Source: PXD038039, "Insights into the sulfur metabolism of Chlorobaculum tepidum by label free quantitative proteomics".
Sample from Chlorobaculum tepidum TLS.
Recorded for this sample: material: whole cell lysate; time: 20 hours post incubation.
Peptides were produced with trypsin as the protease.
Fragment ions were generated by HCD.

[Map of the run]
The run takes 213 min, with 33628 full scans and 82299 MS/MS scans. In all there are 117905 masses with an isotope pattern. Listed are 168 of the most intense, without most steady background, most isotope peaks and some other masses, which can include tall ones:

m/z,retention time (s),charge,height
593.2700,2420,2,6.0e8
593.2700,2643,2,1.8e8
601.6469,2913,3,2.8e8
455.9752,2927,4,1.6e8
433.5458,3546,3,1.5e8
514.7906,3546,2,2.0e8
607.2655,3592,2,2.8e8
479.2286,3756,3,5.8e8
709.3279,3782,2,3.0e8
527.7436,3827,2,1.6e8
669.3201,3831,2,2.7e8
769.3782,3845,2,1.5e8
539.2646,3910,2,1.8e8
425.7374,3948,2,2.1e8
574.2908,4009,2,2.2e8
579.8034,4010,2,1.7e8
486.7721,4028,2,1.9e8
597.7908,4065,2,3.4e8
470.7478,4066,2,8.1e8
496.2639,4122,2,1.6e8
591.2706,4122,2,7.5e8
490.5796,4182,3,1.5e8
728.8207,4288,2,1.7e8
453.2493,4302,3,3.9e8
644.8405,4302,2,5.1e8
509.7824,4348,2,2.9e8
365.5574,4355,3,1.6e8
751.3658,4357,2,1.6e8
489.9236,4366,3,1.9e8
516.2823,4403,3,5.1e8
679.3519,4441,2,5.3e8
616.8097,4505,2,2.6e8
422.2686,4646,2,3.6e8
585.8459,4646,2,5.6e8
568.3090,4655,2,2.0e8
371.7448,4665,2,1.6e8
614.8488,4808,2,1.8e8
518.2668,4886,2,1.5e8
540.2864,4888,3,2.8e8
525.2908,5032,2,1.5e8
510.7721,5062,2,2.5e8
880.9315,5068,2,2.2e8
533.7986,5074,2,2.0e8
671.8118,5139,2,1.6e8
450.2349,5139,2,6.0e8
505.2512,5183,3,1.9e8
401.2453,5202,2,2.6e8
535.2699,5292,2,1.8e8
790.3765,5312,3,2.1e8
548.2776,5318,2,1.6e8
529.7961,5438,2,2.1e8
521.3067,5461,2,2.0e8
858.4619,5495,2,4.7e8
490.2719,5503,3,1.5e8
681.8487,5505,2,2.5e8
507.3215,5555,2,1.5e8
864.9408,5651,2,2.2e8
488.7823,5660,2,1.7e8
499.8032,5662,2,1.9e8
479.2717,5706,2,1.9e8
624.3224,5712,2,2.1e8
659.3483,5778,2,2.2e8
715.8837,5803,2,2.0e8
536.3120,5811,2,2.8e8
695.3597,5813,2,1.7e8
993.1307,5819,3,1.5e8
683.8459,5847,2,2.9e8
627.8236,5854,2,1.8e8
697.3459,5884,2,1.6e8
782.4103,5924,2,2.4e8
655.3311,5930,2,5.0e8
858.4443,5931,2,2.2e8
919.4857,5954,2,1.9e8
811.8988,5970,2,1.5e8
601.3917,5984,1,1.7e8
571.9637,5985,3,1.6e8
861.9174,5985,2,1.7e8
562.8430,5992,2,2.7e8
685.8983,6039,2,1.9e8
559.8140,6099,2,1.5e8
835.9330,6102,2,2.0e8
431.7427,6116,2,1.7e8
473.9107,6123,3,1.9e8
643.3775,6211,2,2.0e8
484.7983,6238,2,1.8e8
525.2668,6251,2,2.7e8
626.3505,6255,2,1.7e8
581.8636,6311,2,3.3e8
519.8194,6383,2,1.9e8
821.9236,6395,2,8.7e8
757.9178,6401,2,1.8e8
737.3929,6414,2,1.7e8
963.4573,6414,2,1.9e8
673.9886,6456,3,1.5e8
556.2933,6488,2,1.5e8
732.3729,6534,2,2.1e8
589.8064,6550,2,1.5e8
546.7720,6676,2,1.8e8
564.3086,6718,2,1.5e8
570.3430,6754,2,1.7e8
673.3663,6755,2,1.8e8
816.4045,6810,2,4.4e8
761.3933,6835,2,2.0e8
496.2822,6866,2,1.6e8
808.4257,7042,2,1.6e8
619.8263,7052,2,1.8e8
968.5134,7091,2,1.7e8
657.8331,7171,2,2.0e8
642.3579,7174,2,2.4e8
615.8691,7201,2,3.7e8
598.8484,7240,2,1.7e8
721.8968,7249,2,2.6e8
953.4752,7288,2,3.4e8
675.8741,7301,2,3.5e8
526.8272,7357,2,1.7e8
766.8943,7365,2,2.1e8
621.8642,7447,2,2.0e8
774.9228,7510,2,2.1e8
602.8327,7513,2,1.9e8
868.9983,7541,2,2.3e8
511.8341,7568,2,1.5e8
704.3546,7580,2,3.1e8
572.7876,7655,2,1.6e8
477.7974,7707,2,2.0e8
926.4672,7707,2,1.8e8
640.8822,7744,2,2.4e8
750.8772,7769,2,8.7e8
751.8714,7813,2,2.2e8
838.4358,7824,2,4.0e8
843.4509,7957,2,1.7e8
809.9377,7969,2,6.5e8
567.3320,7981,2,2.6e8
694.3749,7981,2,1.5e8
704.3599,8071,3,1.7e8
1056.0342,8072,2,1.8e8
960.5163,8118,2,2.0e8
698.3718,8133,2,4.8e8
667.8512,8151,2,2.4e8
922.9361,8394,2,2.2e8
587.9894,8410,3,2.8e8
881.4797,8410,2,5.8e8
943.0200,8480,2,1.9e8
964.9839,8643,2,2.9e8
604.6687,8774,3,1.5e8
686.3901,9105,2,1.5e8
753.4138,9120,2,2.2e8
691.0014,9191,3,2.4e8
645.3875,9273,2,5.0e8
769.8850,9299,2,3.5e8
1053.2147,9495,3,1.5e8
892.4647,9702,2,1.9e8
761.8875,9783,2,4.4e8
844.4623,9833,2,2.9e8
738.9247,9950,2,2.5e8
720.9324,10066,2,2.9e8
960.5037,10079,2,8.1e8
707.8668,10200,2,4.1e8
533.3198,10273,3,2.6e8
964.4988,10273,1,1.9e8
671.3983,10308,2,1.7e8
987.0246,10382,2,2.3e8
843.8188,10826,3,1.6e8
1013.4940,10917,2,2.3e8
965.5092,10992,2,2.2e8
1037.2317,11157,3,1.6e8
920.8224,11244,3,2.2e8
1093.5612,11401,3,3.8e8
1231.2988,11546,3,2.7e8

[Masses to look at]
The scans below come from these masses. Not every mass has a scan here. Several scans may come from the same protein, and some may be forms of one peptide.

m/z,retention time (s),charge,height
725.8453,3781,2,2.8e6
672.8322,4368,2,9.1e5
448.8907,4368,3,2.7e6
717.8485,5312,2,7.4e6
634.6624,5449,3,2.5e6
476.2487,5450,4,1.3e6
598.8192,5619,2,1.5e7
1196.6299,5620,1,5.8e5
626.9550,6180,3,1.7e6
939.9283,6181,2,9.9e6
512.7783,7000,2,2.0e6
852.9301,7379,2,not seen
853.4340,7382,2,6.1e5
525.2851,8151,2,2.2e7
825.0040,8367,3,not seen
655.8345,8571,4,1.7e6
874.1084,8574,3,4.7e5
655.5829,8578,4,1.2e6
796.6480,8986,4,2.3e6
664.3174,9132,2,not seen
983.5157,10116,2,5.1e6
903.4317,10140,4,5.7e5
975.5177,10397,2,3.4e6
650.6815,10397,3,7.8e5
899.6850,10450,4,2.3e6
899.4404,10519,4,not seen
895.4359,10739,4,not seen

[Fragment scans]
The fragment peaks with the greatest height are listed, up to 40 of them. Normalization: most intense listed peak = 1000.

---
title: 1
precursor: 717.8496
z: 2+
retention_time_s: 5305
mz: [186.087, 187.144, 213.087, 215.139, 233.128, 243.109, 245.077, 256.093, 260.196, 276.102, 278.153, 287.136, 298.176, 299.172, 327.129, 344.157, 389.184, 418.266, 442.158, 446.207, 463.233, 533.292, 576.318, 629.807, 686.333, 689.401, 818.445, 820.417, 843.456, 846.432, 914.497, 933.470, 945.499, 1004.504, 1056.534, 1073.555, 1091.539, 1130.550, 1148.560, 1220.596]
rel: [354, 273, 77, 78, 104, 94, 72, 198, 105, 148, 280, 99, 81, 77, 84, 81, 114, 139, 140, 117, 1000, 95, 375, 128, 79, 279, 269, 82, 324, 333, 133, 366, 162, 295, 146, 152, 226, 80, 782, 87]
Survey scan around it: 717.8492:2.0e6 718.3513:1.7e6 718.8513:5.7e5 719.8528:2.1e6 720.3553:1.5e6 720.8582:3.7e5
Fragment ions: 278.153 [y2], 463.233 [y4], 576.318 [y5], 689.401 [y6], 818.445 [y7], 933.470 [y8], 1004.504 [y9], 1091.539 [y10], 1148.560 [y11], 287.136 [b3], 344.157 [b4], 389.184 [y3-NH3], 446.207 [y4-NH3], 1130.550 [y11-H2O], 629.807 [y12-H2O^2], 327.129 [b4-NH3], 186.087 [internal GQ], 243.109 [internal GQG], 245.077 [internal DE], 299.172 [internal IGQ]
Match: TGQGSADELIGQMK
Certainty: 99%
Probably mixed in: TLM(+15.99)QVNQADSALK (2+, m/z 717.87): 215.139 [b2], 260.196 [y2], 418.266 [y4], 533.292 [y5], 846.432 [y8], 945.499 [y9], 1073.555 [y10], 1220.596 [y11]

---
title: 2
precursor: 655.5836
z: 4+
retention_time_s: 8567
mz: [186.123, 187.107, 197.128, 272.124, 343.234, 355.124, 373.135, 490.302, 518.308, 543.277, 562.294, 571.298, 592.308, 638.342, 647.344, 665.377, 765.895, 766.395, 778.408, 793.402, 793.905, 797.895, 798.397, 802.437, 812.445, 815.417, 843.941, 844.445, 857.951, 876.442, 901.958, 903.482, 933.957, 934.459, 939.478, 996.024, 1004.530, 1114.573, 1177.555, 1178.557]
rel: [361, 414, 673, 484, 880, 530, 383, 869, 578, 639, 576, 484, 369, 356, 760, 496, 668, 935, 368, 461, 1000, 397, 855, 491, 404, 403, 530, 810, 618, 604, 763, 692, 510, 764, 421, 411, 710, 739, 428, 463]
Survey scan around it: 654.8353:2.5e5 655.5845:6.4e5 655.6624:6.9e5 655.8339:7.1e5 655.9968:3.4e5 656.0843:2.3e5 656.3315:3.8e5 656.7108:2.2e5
Fragment ions: 343.234 [y3], 490.302 [y4], 793.402 [y14^2], 815.417 [y7-NH3], 1178.557 [b21-H2O^2]
Match: SAEENVLYKGPVSFEHNLDFPVK
Certainty: 60%

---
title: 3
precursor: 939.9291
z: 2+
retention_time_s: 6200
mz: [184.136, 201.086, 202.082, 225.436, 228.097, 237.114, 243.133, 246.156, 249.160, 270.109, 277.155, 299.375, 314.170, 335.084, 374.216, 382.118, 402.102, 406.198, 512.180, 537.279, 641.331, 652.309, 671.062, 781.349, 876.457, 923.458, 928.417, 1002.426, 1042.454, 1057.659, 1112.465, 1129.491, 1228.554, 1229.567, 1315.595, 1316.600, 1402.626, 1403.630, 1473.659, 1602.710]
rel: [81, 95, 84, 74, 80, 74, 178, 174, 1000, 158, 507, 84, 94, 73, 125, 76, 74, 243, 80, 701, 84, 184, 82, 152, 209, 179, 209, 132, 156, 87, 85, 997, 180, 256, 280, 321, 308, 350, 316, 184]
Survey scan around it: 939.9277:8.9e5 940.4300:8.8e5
Fragment ions: 246.156 [y2], 374.216 [y3], 537.279 [y4], 652.309 [y5], 781.349 [y6], 928.417 [y7], 1042.454 [y8], 1129.491 [y9], 1228.554 [y10], 1315.595 [y11], 1402.626 [y12], 1473.659 [y13], 1602.710 [y14], 277.155 [b2], 406.198 [b3], 1112.465 [y9-NH3], 249.160 [a2], 201.086 [internal EA], 202.082 [internal SN], 243.133 [internal LE], 314.170 [internal LEA], 1229.567 [y10+i], 1316.600 [y11+i], 1403.630 [y12+i]
Match: YLEASSVSNFEDYQAR
Certainty: 99%

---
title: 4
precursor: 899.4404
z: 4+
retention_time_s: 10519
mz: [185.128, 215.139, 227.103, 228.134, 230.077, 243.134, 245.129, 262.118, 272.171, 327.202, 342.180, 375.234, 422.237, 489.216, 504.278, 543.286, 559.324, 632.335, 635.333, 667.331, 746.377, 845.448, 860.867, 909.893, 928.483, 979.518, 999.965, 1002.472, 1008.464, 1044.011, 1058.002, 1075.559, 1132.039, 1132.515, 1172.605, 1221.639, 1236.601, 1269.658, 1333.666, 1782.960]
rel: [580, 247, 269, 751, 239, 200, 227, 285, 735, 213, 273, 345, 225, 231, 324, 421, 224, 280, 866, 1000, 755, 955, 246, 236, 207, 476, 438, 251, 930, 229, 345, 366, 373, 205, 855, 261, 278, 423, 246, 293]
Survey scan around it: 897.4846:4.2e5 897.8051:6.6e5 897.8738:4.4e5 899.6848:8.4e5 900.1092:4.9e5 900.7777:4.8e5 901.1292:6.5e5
Fragment ions: 375.234 [y3], 504.278 [y4], 632.335 [y5], 746.377 [y6], 845.448 [y7], 1236.601 [y10], 1333.666 [y11], 667.331 [y11^2], 185.128 [b2], 559.324 [b5], 1008.464 [b18^2], 1058.002 [b19^2], 928.483 [y8-CH4SO], 1075.559 [y9-CH4SO], 1172.605 [y10-CH4SO], 1269.658 [y11-CH4SO], 635.333 [y11-CH4SO^2], 1132.039 [y19-H2O^2], 1132.515 [y19-NH3^2], 228.134 [internal IN], 245.129 [internal FP], 262.118 [internal NF], 342.180 [internal FPP], 489.216 [internal PPFM(+15.99)]
Match: ALINFMLDTHSANHGYTEVFPPFM(+15.99)VNQESLR
Certainty: 90%

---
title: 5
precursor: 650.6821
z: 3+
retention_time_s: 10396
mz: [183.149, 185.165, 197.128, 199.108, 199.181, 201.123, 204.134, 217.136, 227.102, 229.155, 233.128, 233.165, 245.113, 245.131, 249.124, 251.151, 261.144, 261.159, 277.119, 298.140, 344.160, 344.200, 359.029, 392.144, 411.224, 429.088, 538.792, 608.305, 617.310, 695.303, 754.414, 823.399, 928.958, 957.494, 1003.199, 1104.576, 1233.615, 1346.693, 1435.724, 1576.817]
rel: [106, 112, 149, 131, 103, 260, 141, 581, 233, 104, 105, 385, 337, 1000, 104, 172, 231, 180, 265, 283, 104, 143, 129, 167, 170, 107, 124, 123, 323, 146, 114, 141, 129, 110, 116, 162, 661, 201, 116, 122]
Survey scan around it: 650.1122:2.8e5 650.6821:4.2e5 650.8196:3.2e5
Fragment ions: 261.144 [y2], 245.131 [b2], 344.200 [b3], 754.414 [b7], 1576.817 [b14], 217.136 [a2], 298.140 [internal PEA], 411.224 [internal PEAL], 695.303 [internal PYTGFE]
Match: LMVPEALKPYTGFEIIE
Certainty: 90%

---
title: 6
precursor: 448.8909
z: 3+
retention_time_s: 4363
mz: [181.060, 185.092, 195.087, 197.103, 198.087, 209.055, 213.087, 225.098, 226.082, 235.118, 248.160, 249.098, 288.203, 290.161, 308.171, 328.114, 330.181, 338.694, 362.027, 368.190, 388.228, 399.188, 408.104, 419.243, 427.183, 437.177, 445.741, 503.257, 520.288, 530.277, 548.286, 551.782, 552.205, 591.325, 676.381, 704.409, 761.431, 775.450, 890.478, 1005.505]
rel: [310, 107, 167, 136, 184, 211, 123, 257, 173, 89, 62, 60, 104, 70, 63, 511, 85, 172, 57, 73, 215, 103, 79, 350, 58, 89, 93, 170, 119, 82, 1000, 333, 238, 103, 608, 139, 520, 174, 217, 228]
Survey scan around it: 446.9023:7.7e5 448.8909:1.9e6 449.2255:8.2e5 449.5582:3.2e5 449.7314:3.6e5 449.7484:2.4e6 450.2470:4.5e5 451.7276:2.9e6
Fragment ions: 288.203 [y2], 419.243 [y3], 548.286 [y4], 676.381 [y5], 338.694 [y5^2], 775.450 [y6], 388.228 [y6^2], 890.478 [y7], 445.741 [y7^2], 1005.505 [y8], 503.257 [y8^2], 551.782 [y9^2], 368.190 [y9^3], 530.277 [y4-H2O], 330.181 [y5-NH3^2], 225.098 [b2-H2O], 226.082 [b2-NH3], 437.177 [b4-H2O], 552.205 [b5-H2O], 185.092 [internal PD-CO], 213.087 [internal PD], 328.114 [internal PDD], 427.183 [internal PDDV]
Match: QNPDDVKEMLR
Certainty: 99%

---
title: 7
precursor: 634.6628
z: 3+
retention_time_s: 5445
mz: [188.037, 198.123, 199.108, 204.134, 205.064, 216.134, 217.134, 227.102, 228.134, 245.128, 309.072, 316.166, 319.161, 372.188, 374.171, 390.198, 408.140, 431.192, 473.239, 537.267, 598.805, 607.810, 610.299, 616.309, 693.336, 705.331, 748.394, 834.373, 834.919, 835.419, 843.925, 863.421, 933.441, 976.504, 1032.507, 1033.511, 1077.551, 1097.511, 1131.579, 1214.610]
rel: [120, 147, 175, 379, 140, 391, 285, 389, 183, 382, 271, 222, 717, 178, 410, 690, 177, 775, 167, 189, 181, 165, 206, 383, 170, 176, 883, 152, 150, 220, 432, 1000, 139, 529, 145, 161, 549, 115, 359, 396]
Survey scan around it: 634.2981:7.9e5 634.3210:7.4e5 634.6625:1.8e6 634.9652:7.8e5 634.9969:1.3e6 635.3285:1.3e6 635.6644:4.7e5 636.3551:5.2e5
Fragment ions: 748.394 [y8], 863.421 [y9], 976.504 [y10], 1077.551 [y11], 1214.610 [y12], 607.810 [y12^2], 843.925 [y16^2], 216.134 [b2], 598.805 [y12-H2O^2], 834.919 [y16-H2O^2], 835.419 [y16-NH3^2], 198.123 [b2-H2O], 199.108 [b2-NH3], 227.102 [internal PE], 374.171 [internal PEF], 473.239 [internal PEFV], 610.299 [internal PEFVH]
Match: SKPEFVHTLN(+0.98)GSGLATSR
Certainty: 90%

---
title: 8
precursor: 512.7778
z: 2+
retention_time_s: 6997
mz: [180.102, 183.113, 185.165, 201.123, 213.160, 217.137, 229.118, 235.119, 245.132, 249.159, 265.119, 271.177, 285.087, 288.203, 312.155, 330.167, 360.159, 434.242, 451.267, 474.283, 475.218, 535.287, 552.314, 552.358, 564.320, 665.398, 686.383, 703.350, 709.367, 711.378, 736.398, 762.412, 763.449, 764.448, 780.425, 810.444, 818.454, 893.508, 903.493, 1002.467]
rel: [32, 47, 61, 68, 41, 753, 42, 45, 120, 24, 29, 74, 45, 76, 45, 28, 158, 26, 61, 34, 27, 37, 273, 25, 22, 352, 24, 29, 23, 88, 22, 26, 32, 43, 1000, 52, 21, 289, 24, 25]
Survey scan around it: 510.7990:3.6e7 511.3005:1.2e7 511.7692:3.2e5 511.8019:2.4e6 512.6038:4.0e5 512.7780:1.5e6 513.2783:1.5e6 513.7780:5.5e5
Fragment ions: 288.203 [y2], 451.267 [y3], 552.314 [y4], 665.398 [y5], 780.425 [y6], 893.508 [y7], 245.132 [b2], 360.159 [b3], 271.177 [y2-NH3], 434.242 [y3-NH3], 535.287 [y4-NH3], 762.412 [y6-H2O], 217.137 [a2], 201.123 [internal LD-CO], 229.118 [internal LD], 265.119 [internal TY], 312.155 [internal DIT-H2O], 330.167 [internal DIT]
Match: MLDITYIR
Certainty: 99%

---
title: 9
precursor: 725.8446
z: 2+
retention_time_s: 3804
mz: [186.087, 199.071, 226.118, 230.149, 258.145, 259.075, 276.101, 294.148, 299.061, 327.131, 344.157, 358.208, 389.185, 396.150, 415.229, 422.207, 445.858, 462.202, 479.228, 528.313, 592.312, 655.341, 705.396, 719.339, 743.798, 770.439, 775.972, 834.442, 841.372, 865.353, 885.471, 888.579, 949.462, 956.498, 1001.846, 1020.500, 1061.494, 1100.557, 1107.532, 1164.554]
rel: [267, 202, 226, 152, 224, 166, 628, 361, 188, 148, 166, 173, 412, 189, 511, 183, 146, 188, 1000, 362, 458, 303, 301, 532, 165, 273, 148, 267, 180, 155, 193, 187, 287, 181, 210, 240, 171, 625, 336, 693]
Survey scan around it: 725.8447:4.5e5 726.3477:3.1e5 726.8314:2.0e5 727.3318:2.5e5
Compared with scan 1, this peptide measures about 15.99 Da heavier. Shared peaks include that scan's b4. Moved by the same mass: that scan's y2 to 294.148, y4 to 479.228, y5 to 592.312, y6 to 705.396, y7 to 834.442.
Fragment ions: 294.148 [y2], 422.207 [y3], 479.228 [y4], 592.312 [y5], 705.396 [y6], 834.442 [y7], 949.462 [y8], 1020.500 [y9], 1107.532 [y10], 1164.554 [y11], 344.157 [b4], 230.149 [y2-CH4SO], 358.208 [y3-CH4SO], 415.229 [y4-CH4SO], 462.202 [y4-NH3], 528.313 [y5-CH4SO], 770.439 [y7-CH4SO], 885.471 [y8-CH4SO], 956.498 [y9-CH4SO], 1100.557 [y11-CH4SO], 327.131 [b4-NH3], 841.372 [b9-H2O], 186.087 [internal GQ], 276.101 [internal QM(+15.99)]
Match: TGQGSADELIGQM(+15.99)K
Certainty: 99%

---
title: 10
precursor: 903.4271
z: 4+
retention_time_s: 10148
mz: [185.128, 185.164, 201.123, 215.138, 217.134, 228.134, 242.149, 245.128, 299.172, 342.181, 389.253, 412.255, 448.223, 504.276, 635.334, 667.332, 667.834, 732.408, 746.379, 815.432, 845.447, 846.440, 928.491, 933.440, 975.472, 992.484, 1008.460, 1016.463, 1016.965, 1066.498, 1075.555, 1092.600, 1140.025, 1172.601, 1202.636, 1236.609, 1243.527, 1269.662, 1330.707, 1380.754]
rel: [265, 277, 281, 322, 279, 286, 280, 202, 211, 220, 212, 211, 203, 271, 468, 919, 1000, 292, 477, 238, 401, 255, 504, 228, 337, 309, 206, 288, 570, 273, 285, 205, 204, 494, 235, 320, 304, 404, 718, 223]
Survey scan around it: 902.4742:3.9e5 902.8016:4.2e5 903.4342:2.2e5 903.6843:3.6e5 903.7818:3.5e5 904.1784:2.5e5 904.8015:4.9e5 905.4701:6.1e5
Relative to scan 4, the neutral mass is about 15.95 Da heavier. Recurring here: that scan's b2, y4, y6, y7, y10 and y11^2.
Fragment ions: 504.276 [y4], 746.379 [y6], 845.447 [y7], 992.484 [y8], 1236.609 [y10], 667.332 [y11^2], 185.128 [b2], 412.255 [b4], 1016.463 [b18^2], 1075.555 [y9-CH4SO], 1172.601 [y10-CH4SO], 1269.662 [y11-CH4SO], 635.334 [y11-CH4SO^2], 342.181 [internal FPP], 667.834 [y11^2+i], 1016.965 [b18^2+i]
Match: ALINFM(+15.99)LDTHSANHGYTEVFPPFM(+15.99)VNQESLR
Certainty: 90%

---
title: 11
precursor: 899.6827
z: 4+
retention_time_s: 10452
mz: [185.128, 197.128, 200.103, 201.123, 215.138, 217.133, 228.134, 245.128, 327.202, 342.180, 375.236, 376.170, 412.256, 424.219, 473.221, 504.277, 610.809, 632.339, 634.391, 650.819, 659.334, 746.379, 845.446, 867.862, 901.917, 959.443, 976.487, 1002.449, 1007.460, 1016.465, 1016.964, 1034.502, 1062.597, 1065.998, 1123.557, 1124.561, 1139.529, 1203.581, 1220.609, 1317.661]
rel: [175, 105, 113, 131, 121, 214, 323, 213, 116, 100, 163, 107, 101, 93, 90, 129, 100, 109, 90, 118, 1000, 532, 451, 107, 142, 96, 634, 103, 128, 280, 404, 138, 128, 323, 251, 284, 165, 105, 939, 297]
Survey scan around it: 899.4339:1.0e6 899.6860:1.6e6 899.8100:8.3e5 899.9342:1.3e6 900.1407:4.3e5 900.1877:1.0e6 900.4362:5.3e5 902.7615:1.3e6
Fragment ions: 375.236 [y3], 504.277 [y4], 632.339 [y5], 746.379 [y6], 845.446 [y7], 976.487 [y8], 1123.557 [y9], 1220.609 [y10], 610.809 [y10^2], 1317.661 [y11], 659.334 [y11^2], 185.128 [b2], 412.256 [b4], 1016.465 [b18^2], 1065.998 [b19^2], 1139.529 [b20^2], 1203.581 [y10-NH3], 650.819 [y11-NH3^2], 1007.460 [b18-H2O^2], 201.123 [internal SL], 217.133 [internal FP-CO], 228.134 [internal IN], 245.128 [internal FP], 342.180 [internal FPP], 376.170 [internal PFM], 473.221 [internal PPFM], 1016.964 [b18^2+i], 1124.561 [y9+i]
Match: ALINFM(+15.99)LDTHSANHGYTEVFPPFMVNQESLR at M+1
Certainty: 85%

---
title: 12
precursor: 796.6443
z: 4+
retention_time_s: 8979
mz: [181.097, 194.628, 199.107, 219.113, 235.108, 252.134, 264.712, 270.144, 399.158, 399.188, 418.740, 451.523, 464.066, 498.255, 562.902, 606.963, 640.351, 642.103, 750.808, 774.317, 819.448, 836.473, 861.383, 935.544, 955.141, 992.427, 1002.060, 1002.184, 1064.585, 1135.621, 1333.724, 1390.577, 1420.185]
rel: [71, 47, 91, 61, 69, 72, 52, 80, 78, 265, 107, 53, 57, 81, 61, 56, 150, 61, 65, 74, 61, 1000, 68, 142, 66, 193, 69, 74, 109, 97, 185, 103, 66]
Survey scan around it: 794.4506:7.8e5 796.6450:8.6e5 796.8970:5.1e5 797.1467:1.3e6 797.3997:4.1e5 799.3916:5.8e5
Fragment ions: 640.351 [y5], 836.473 [y7], 418.740 [y7^2], 935.544 [y8], 1064.585 [y9], 1135.621 [y10], 1333.724 [y12], 219.113 [b2], 861.383 [b7], 992.427 [b8], 1390.577 [b12], 819.448 [y7-NH3], 181.097 [internal PT-H2O], 199.107 [internal PT], 235.108 [internal YA], 252.134 [internal PTA-H2O], 270.144 [internal PTA], 399.188 [internal PTAE], 498.255 [internal PTAEV]
Match: FADQVYHMPEDGLYAIPTAEVPVTNLHR
Certainty: 90%

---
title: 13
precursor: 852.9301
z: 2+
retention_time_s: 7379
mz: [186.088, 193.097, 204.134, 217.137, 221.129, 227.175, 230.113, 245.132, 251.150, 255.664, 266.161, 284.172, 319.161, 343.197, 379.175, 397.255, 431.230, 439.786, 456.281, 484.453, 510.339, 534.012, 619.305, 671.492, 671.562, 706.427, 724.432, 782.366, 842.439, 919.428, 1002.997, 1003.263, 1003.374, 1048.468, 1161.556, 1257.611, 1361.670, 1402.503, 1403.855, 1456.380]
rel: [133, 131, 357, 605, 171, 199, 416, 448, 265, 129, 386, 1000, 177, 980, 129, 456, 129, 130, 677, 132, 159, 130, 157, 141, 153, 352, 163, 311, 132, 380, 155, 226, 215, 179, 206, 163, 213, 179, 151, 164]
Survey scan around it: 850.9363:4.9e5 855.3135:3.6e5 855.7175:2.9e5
Fragment ions: 204.134 [y2], 319.161 [y3], 619.305 [y6], 782.366 [y7], 919.428 [y8], 1048.468 [y9], 1161.556 [y10], 1361.670 [y12], 245.132 [b2], 431.230 [b4], 1257.611 [y11-NH3], 217.137 [a2]
Match: LMVSLLEHYQTADGK
Certainty: 90%

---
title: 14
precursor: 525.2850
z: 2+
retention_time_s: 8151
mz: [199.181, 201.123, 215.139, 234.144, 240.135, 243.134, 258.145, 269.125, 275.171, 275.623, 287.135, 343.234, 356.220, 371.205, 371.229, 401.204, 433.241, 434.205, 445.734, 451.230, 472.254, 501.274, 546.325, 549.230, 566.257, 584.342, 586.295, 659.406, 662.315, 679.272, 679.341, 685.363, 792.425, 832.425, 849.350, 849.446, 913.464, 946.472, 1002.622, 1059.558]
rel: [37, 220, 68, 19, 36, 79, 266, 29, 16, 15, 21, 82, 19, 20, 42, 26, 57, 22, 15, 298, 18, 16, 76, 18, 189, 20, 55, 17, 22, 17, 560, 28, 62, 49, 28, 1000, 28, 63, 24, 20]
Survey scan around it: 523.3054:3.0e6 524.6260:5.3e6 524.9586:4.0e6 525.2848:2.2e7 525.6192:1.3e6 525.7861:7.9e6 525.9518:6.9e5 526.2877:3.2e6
Fragment ions: 451.230 [y3], 566.257 [y4], 679.341 [y5], 792.425 [y6], 849.446 [y7], 201.123 [b2], 258.145 [b3], 371.229 [b4], 287.135 [y2-NH3], 434.205 [y3-NH3], 549.230 [y4-NH3], 662.315 [y5-NH3], 832.425 [y7-NH3], 240.135 [b3-H2O], 343.234 [a4]
Match: SLGILDFER
Certainty: 99%
Probably mixed in: SAIELINFVNTHSK (3+, m/z 524.95): 234.144 [y2], 371.205 [y3], 401.204 [b4], 472.254 [y4], 586.295 [y5], 685.363 [y6], 946.472 [y8], 1059.558 [y9]

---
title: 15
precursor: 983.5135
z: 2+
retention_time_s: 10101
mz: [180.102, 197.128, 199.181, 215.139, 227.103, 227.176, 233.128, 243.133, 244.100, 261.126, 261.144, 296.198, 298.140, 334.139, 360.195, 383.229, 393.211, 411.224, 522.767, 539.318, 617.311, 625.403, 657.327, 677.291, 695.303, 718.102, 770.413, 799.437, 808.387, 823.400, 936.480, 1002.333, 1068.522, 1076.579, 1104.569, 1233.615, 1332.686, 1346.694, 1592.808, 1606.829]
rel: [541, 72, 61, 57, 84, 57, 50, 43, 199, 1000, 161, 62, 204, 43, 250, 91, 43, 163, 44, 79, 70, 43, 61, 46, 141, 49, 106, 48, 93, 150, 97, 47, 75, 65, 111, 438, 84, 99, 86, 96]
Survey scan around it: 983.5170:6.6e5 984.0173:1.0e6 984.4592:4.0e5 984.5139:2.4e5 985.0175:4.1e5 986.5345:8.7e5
Compared with scan 5, the neutral mass is about 15.99 Da heavier. Shared peaks include that scan's y2. Moved by the same mass: scan 5's b2 to 261.126, b3 to 360.195, b7 to 770.413, b14 to 1592.808.
Fragment ions: 261.144 [y2], 1068.522 [y9], 1606.829 [y14], 261.126 [b2], 360.195 [b3], 657.327 [b6], 770.413 [b7], 1592.808 [b14], 243.133 [y2-H2O], 197.128 [b2-CH4SO], 296.198 [b3-CH4SO], 298.140 [internal PEA], 334.139 [internal GFE], 411.224 [internal PEAL], 539.318 [internal PEALK], 695.303 [internal PYTGFE]
Match: LM(+15.99)VPEALKPYTGFEIIE
Certainty: 90%

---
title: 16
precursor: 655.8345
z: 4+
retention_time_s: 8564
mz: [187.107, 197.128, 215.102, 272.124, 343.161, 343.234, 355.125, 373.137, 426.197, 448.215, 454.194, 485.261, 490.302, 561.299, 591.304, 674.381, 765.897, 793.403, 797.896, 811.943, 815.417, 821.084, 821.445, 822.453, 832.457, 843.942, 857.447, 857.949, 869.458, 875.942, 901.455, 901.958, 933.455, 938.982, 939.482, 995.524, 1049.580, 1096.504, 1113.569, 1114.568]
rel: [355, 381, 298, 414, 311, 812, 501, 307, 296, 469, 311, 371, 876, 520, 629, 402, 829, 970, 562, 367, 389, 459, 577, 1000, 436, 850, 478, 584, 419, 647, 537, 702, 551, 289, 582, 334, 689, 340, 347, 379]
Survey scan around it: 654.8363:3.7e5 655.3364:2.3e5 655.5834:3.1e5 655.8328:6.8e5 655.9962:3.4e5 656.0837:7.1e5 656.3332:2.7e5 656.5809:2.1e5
Fragment ions: 343.234 [y3], 490.302 [y4], 832.457 [y7], 485.261 [y8^2], 793.403 [y14^2], 857.447 [y15^2], 938.982 [y16^2], 995.524 [y17^2], 821.084 [y21^3], 343.161 [internal ENV], 355.125 [internal EEN-H2O], 373.137 [internal EEN], 857.949 [y15^2+i], 939.482 [y16^2+i]
Match: SAEENVLYKGPVSFEHNLDFPVK at M+1
Certainty: 90%

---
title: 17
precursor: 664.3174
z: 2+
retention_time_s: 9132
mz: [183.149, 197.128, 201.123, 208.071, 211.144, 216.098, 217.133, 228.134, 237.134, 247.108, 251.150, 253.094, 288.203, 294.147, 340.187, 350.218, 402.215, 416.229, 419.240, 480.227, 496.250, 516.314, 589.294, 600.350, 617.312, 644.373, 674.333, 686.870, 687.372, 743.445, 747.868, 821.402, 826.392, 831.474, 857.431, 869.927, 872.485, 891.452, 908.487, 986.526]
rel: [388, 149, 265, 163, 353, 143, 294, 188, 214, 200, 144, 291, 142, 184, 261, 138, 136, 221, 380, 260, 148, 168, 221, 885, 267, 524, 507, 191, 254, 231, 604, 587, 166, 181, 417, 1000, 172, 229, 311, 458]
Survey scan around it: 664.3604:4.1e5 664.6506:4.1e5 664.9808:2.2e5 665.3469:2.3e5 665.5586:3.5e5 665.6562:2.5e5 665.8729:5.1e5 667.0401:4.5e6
Fragment ions: 288.203 [y2], 419.240 [y3], 402.215 [y3-NH3], 208.071 [b2-H2O]
Match: (-17.03)-QNPDDVKEMLR
Certainty: 60%

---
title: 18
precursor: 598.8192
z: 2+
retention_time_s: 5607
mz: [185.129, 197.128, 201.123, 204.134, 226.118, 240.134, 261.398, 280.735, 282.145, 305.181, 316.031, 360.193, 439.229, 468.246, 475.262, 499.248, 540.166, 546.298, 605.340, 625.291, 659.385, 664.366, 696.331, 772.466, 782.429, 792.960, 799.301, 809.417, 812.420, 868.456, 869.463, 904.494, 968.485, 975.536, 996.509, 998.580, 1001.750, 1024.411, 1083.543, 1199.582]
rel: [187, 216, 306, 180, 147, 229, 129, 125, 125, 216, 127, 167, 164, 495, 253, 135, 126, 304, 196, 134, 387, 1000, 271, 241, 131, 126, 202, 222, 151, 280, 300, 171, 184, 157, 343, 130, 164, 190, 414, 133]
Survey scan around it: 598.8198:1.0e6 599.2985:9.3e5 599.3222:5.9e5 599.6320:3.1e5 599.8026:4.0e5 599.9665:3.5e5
Fragment ions: 204.134 [y2], 305.181 [y3], 468.246 [y4], 664.366 [y6], 868.456 [y8], 996.509 [y10], 1083.543 [y11], 201.123 [b2], 240.134 [b3-H2O], 360.193 [internal PVY], 869.463 [y8+i]
Match: ISGAGFPVYTGK
Certainty: 99%
Probably mixed in: HAGEEM(+15.99)QPGALLAAAGTR (3+, m/z 599.30): 475.262 [y5], 546.298 [y6], 659.385 [y7], 772.466 [y8], 799.301 [b7], 1024.411 [b10]

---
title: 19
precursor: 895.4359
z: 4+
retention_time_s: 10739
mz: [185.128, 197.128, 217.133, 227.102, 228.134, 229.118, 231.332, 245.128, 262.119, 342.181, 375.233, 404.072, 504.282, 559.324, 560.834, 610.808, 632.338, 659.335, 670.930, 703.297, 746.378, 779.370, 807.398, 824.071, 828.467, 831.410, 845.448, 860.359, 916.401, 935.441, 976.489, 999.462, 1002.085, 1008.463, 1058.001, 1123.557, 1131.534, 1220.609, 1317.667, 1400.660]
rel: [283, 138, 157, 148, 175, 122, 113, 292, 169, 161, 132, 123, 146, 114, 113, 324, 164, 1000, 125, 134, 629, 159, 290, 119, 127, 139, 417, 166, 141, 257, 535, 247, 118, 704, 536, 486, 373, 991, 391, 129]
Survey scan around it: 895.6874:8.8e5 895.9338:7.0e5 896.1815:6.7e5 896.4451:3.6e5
Against scan 4, the neutral mass is about 16.02 Da lighter. Shared peaks include scan 4's b5, b18^2, b19^2, y3, y4, y5, y6 and y7. Moved by the same mass, divided by the ion's charge: scan 4's y10 to 1220.609, y11 to 1317.667, y11^2 to 659.335.
Fragment ions: 375.233 [y3], 504.282 [y4], 632.338 [y5], 746.378 [y6], 845.448 [y7], 976.489 [y8], 1123.557 [y9], 1220.609 [y10], 610.808 [y10^2], 1317.667 [y11], 659.335 [y11^2], 779.370 [y20^3], 185.128 [b2], 559.324 [b5], 1008.463 [b18^2], 1058.001 [b19^2], 1131.534 [b20^2], 935.441 [b17-NH3^2], 999.462 [b18-H2O^2], 217.133 [internal FP-CO], 228.134 [internal IN], 229.118 [internal LD], 245.128 [internal FP], 262.119 [internal NF], 342.181 [internal FPP]
Match: ALINFMLDTHSANHGYTEVFPPFMVNQESLR
Certainty: 90%

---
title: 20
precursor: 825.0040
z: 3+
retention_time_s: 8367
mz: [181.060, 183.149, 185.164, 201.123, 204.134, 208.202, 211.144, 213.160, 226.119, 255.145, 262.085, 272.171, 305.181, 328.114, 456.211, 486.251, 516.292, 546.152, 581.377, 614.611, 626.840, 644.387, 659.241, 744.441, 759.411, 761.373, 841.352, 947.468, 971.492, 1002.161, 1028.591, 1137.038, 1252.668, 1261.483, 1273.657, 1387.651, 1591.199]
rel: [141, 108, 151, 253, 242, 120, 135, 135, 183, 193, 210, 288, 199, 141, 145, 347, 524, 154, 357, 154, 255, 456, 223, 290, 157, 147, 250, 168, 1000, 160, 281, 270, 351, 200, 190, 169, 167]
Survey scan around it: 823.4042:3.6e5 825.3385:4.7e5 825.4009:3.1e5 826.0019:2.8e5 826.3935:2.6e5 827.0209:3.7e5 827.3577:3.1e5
Fragment ions: nothing assigned
Match: unassigned

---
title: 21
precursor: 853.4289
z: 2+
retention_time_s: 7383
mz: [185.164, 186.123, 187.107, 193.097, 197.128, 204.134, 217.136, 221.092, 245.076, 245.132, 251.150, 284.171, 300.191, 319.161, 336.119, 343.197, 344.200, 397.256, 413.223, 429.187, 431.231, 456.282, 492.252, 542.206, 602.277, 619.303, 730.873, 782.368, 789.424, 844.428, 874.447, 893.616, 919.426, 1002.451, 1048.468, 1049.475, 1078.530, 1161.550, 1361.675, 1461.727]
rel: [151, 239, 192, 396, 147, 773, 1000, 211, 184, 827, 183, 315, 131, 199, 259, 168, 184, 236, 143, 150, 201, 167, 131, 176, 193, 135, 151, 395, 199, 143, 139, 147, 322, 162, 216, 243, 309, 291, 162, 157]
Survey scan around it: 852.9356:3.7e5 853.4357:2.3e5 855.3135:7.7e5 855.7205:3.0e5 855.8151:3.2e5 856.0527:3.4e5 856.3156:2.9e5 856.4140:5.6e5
Fragment ions: 204.134 [y2], 319.161 [y3], 619.303 [y6], 782.368 [y7], 919.426 [y8], 1048.468 [y9], 1161.550 [y10], 1361.675 [y12], 730.873 [y13^2], 245.132 [b2], 344.200 [b3], 431.231 [b4], 186.123 [y2-H2O], 187.107 [y2-NH3], 602.277 [y6-NH3], 413.223 [b4-H2O], 217.136 [a2], 844.428 [prec-NH3^2], 300.191 [internal VSL], 429.187 [internal HYQ], 1049.475 [y9+i]
Match: LMVSLLEHYQTADGK at M+1
Certainty: 90%

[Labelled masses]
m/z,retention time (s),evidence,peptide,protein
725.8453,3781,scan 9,TGQGSADELIGQM(+15.99)K,serS
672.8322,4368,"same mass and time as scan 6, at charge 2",QNPDDVKEMLR,serS
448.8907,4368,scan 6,QNPDDVKEMLR,serS
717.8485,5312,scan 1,TGQGSADELIGQMK,serS
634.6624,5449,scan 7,SKPEFVHTLN(+0.98)GSGLATSR,serS
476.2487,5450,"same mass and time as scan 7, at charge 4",SKPEFVHTLN(+0.98)GSGLATSR,serS
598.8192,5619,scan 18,ISGAGFPVYTGK,serS
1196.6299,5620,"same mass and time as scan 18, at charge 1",ISGAGFPVYTGK,serS
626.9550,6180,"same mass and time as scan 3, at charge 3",YLEASSVSNFEDYQAR,serS
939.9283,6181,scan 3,YLEASSVSNFEDYQAR,serS
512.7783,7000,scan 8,MLDITYIR,serS
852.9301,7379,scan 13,LMVSLLEHYQTADGK,serS
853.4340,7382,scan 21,LMVSLLEHYQTADGK at M+1,serS
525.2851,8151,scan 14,SLGILDFER,serS
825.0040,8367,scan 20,not assigned,-
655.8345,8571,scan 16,SAEENVLYKGPVSFEHNLDFPVK at M+1,serS
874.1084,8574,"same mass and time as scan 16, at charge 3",SAEENVLYKGPVSFEHNLDFPVK at M+1,serS
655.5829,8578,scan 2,SAEENVLYKGPVSFEHNLDFPVK (uncertain),"serS, if the peptide is right"
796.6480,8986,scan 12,FADQVYHMPEDGLYAIPTAEVPVTNLHR,serS
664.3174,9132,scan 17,(-17.03)-QNPDDVKEMLR (uncertain),"serS, if the peptide is right"
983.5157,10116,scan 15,LM(+15.99)VPEALKPYTGFEIIE,serS
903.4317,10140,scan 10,ALINFM(+15.99)LDTHSANHGYTEVFPPFM(+15.99)VNQESLR,serS
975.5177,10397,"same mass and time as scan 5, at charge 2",LMVPEALKPYTGFEIIE,serS
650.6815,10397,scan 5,LMVPEALKPYTGFEIIE,serS
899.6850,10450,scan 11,ALINFM(+15.99)LDTHSANHGYTEVFPPFMVNQESLR at M+1,serS
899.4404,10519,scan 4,ALINFMLDTHSANHGYTEVFPPFM(+15.99)VNQESLR,serS
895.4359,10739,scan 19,ALINFMLDTHSANHGYTEVFPPFMVNQESLR,serS

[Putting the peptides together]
- Scans 1, 3, 4, 5, 6, 7, 8, 9, 10, 11, 12, 13, 14, 15, 16, 18, 19 and 21: 12 peptides of Serine--tRNA ligase (serS, Q8KES6). These scans cover residues 1-19, 67-80, 120-142, 150-158, 162-173, 180-210, 218-245, 351-366 and 378-427 of its 427 residues. Scans 2 and 17 may belong here too.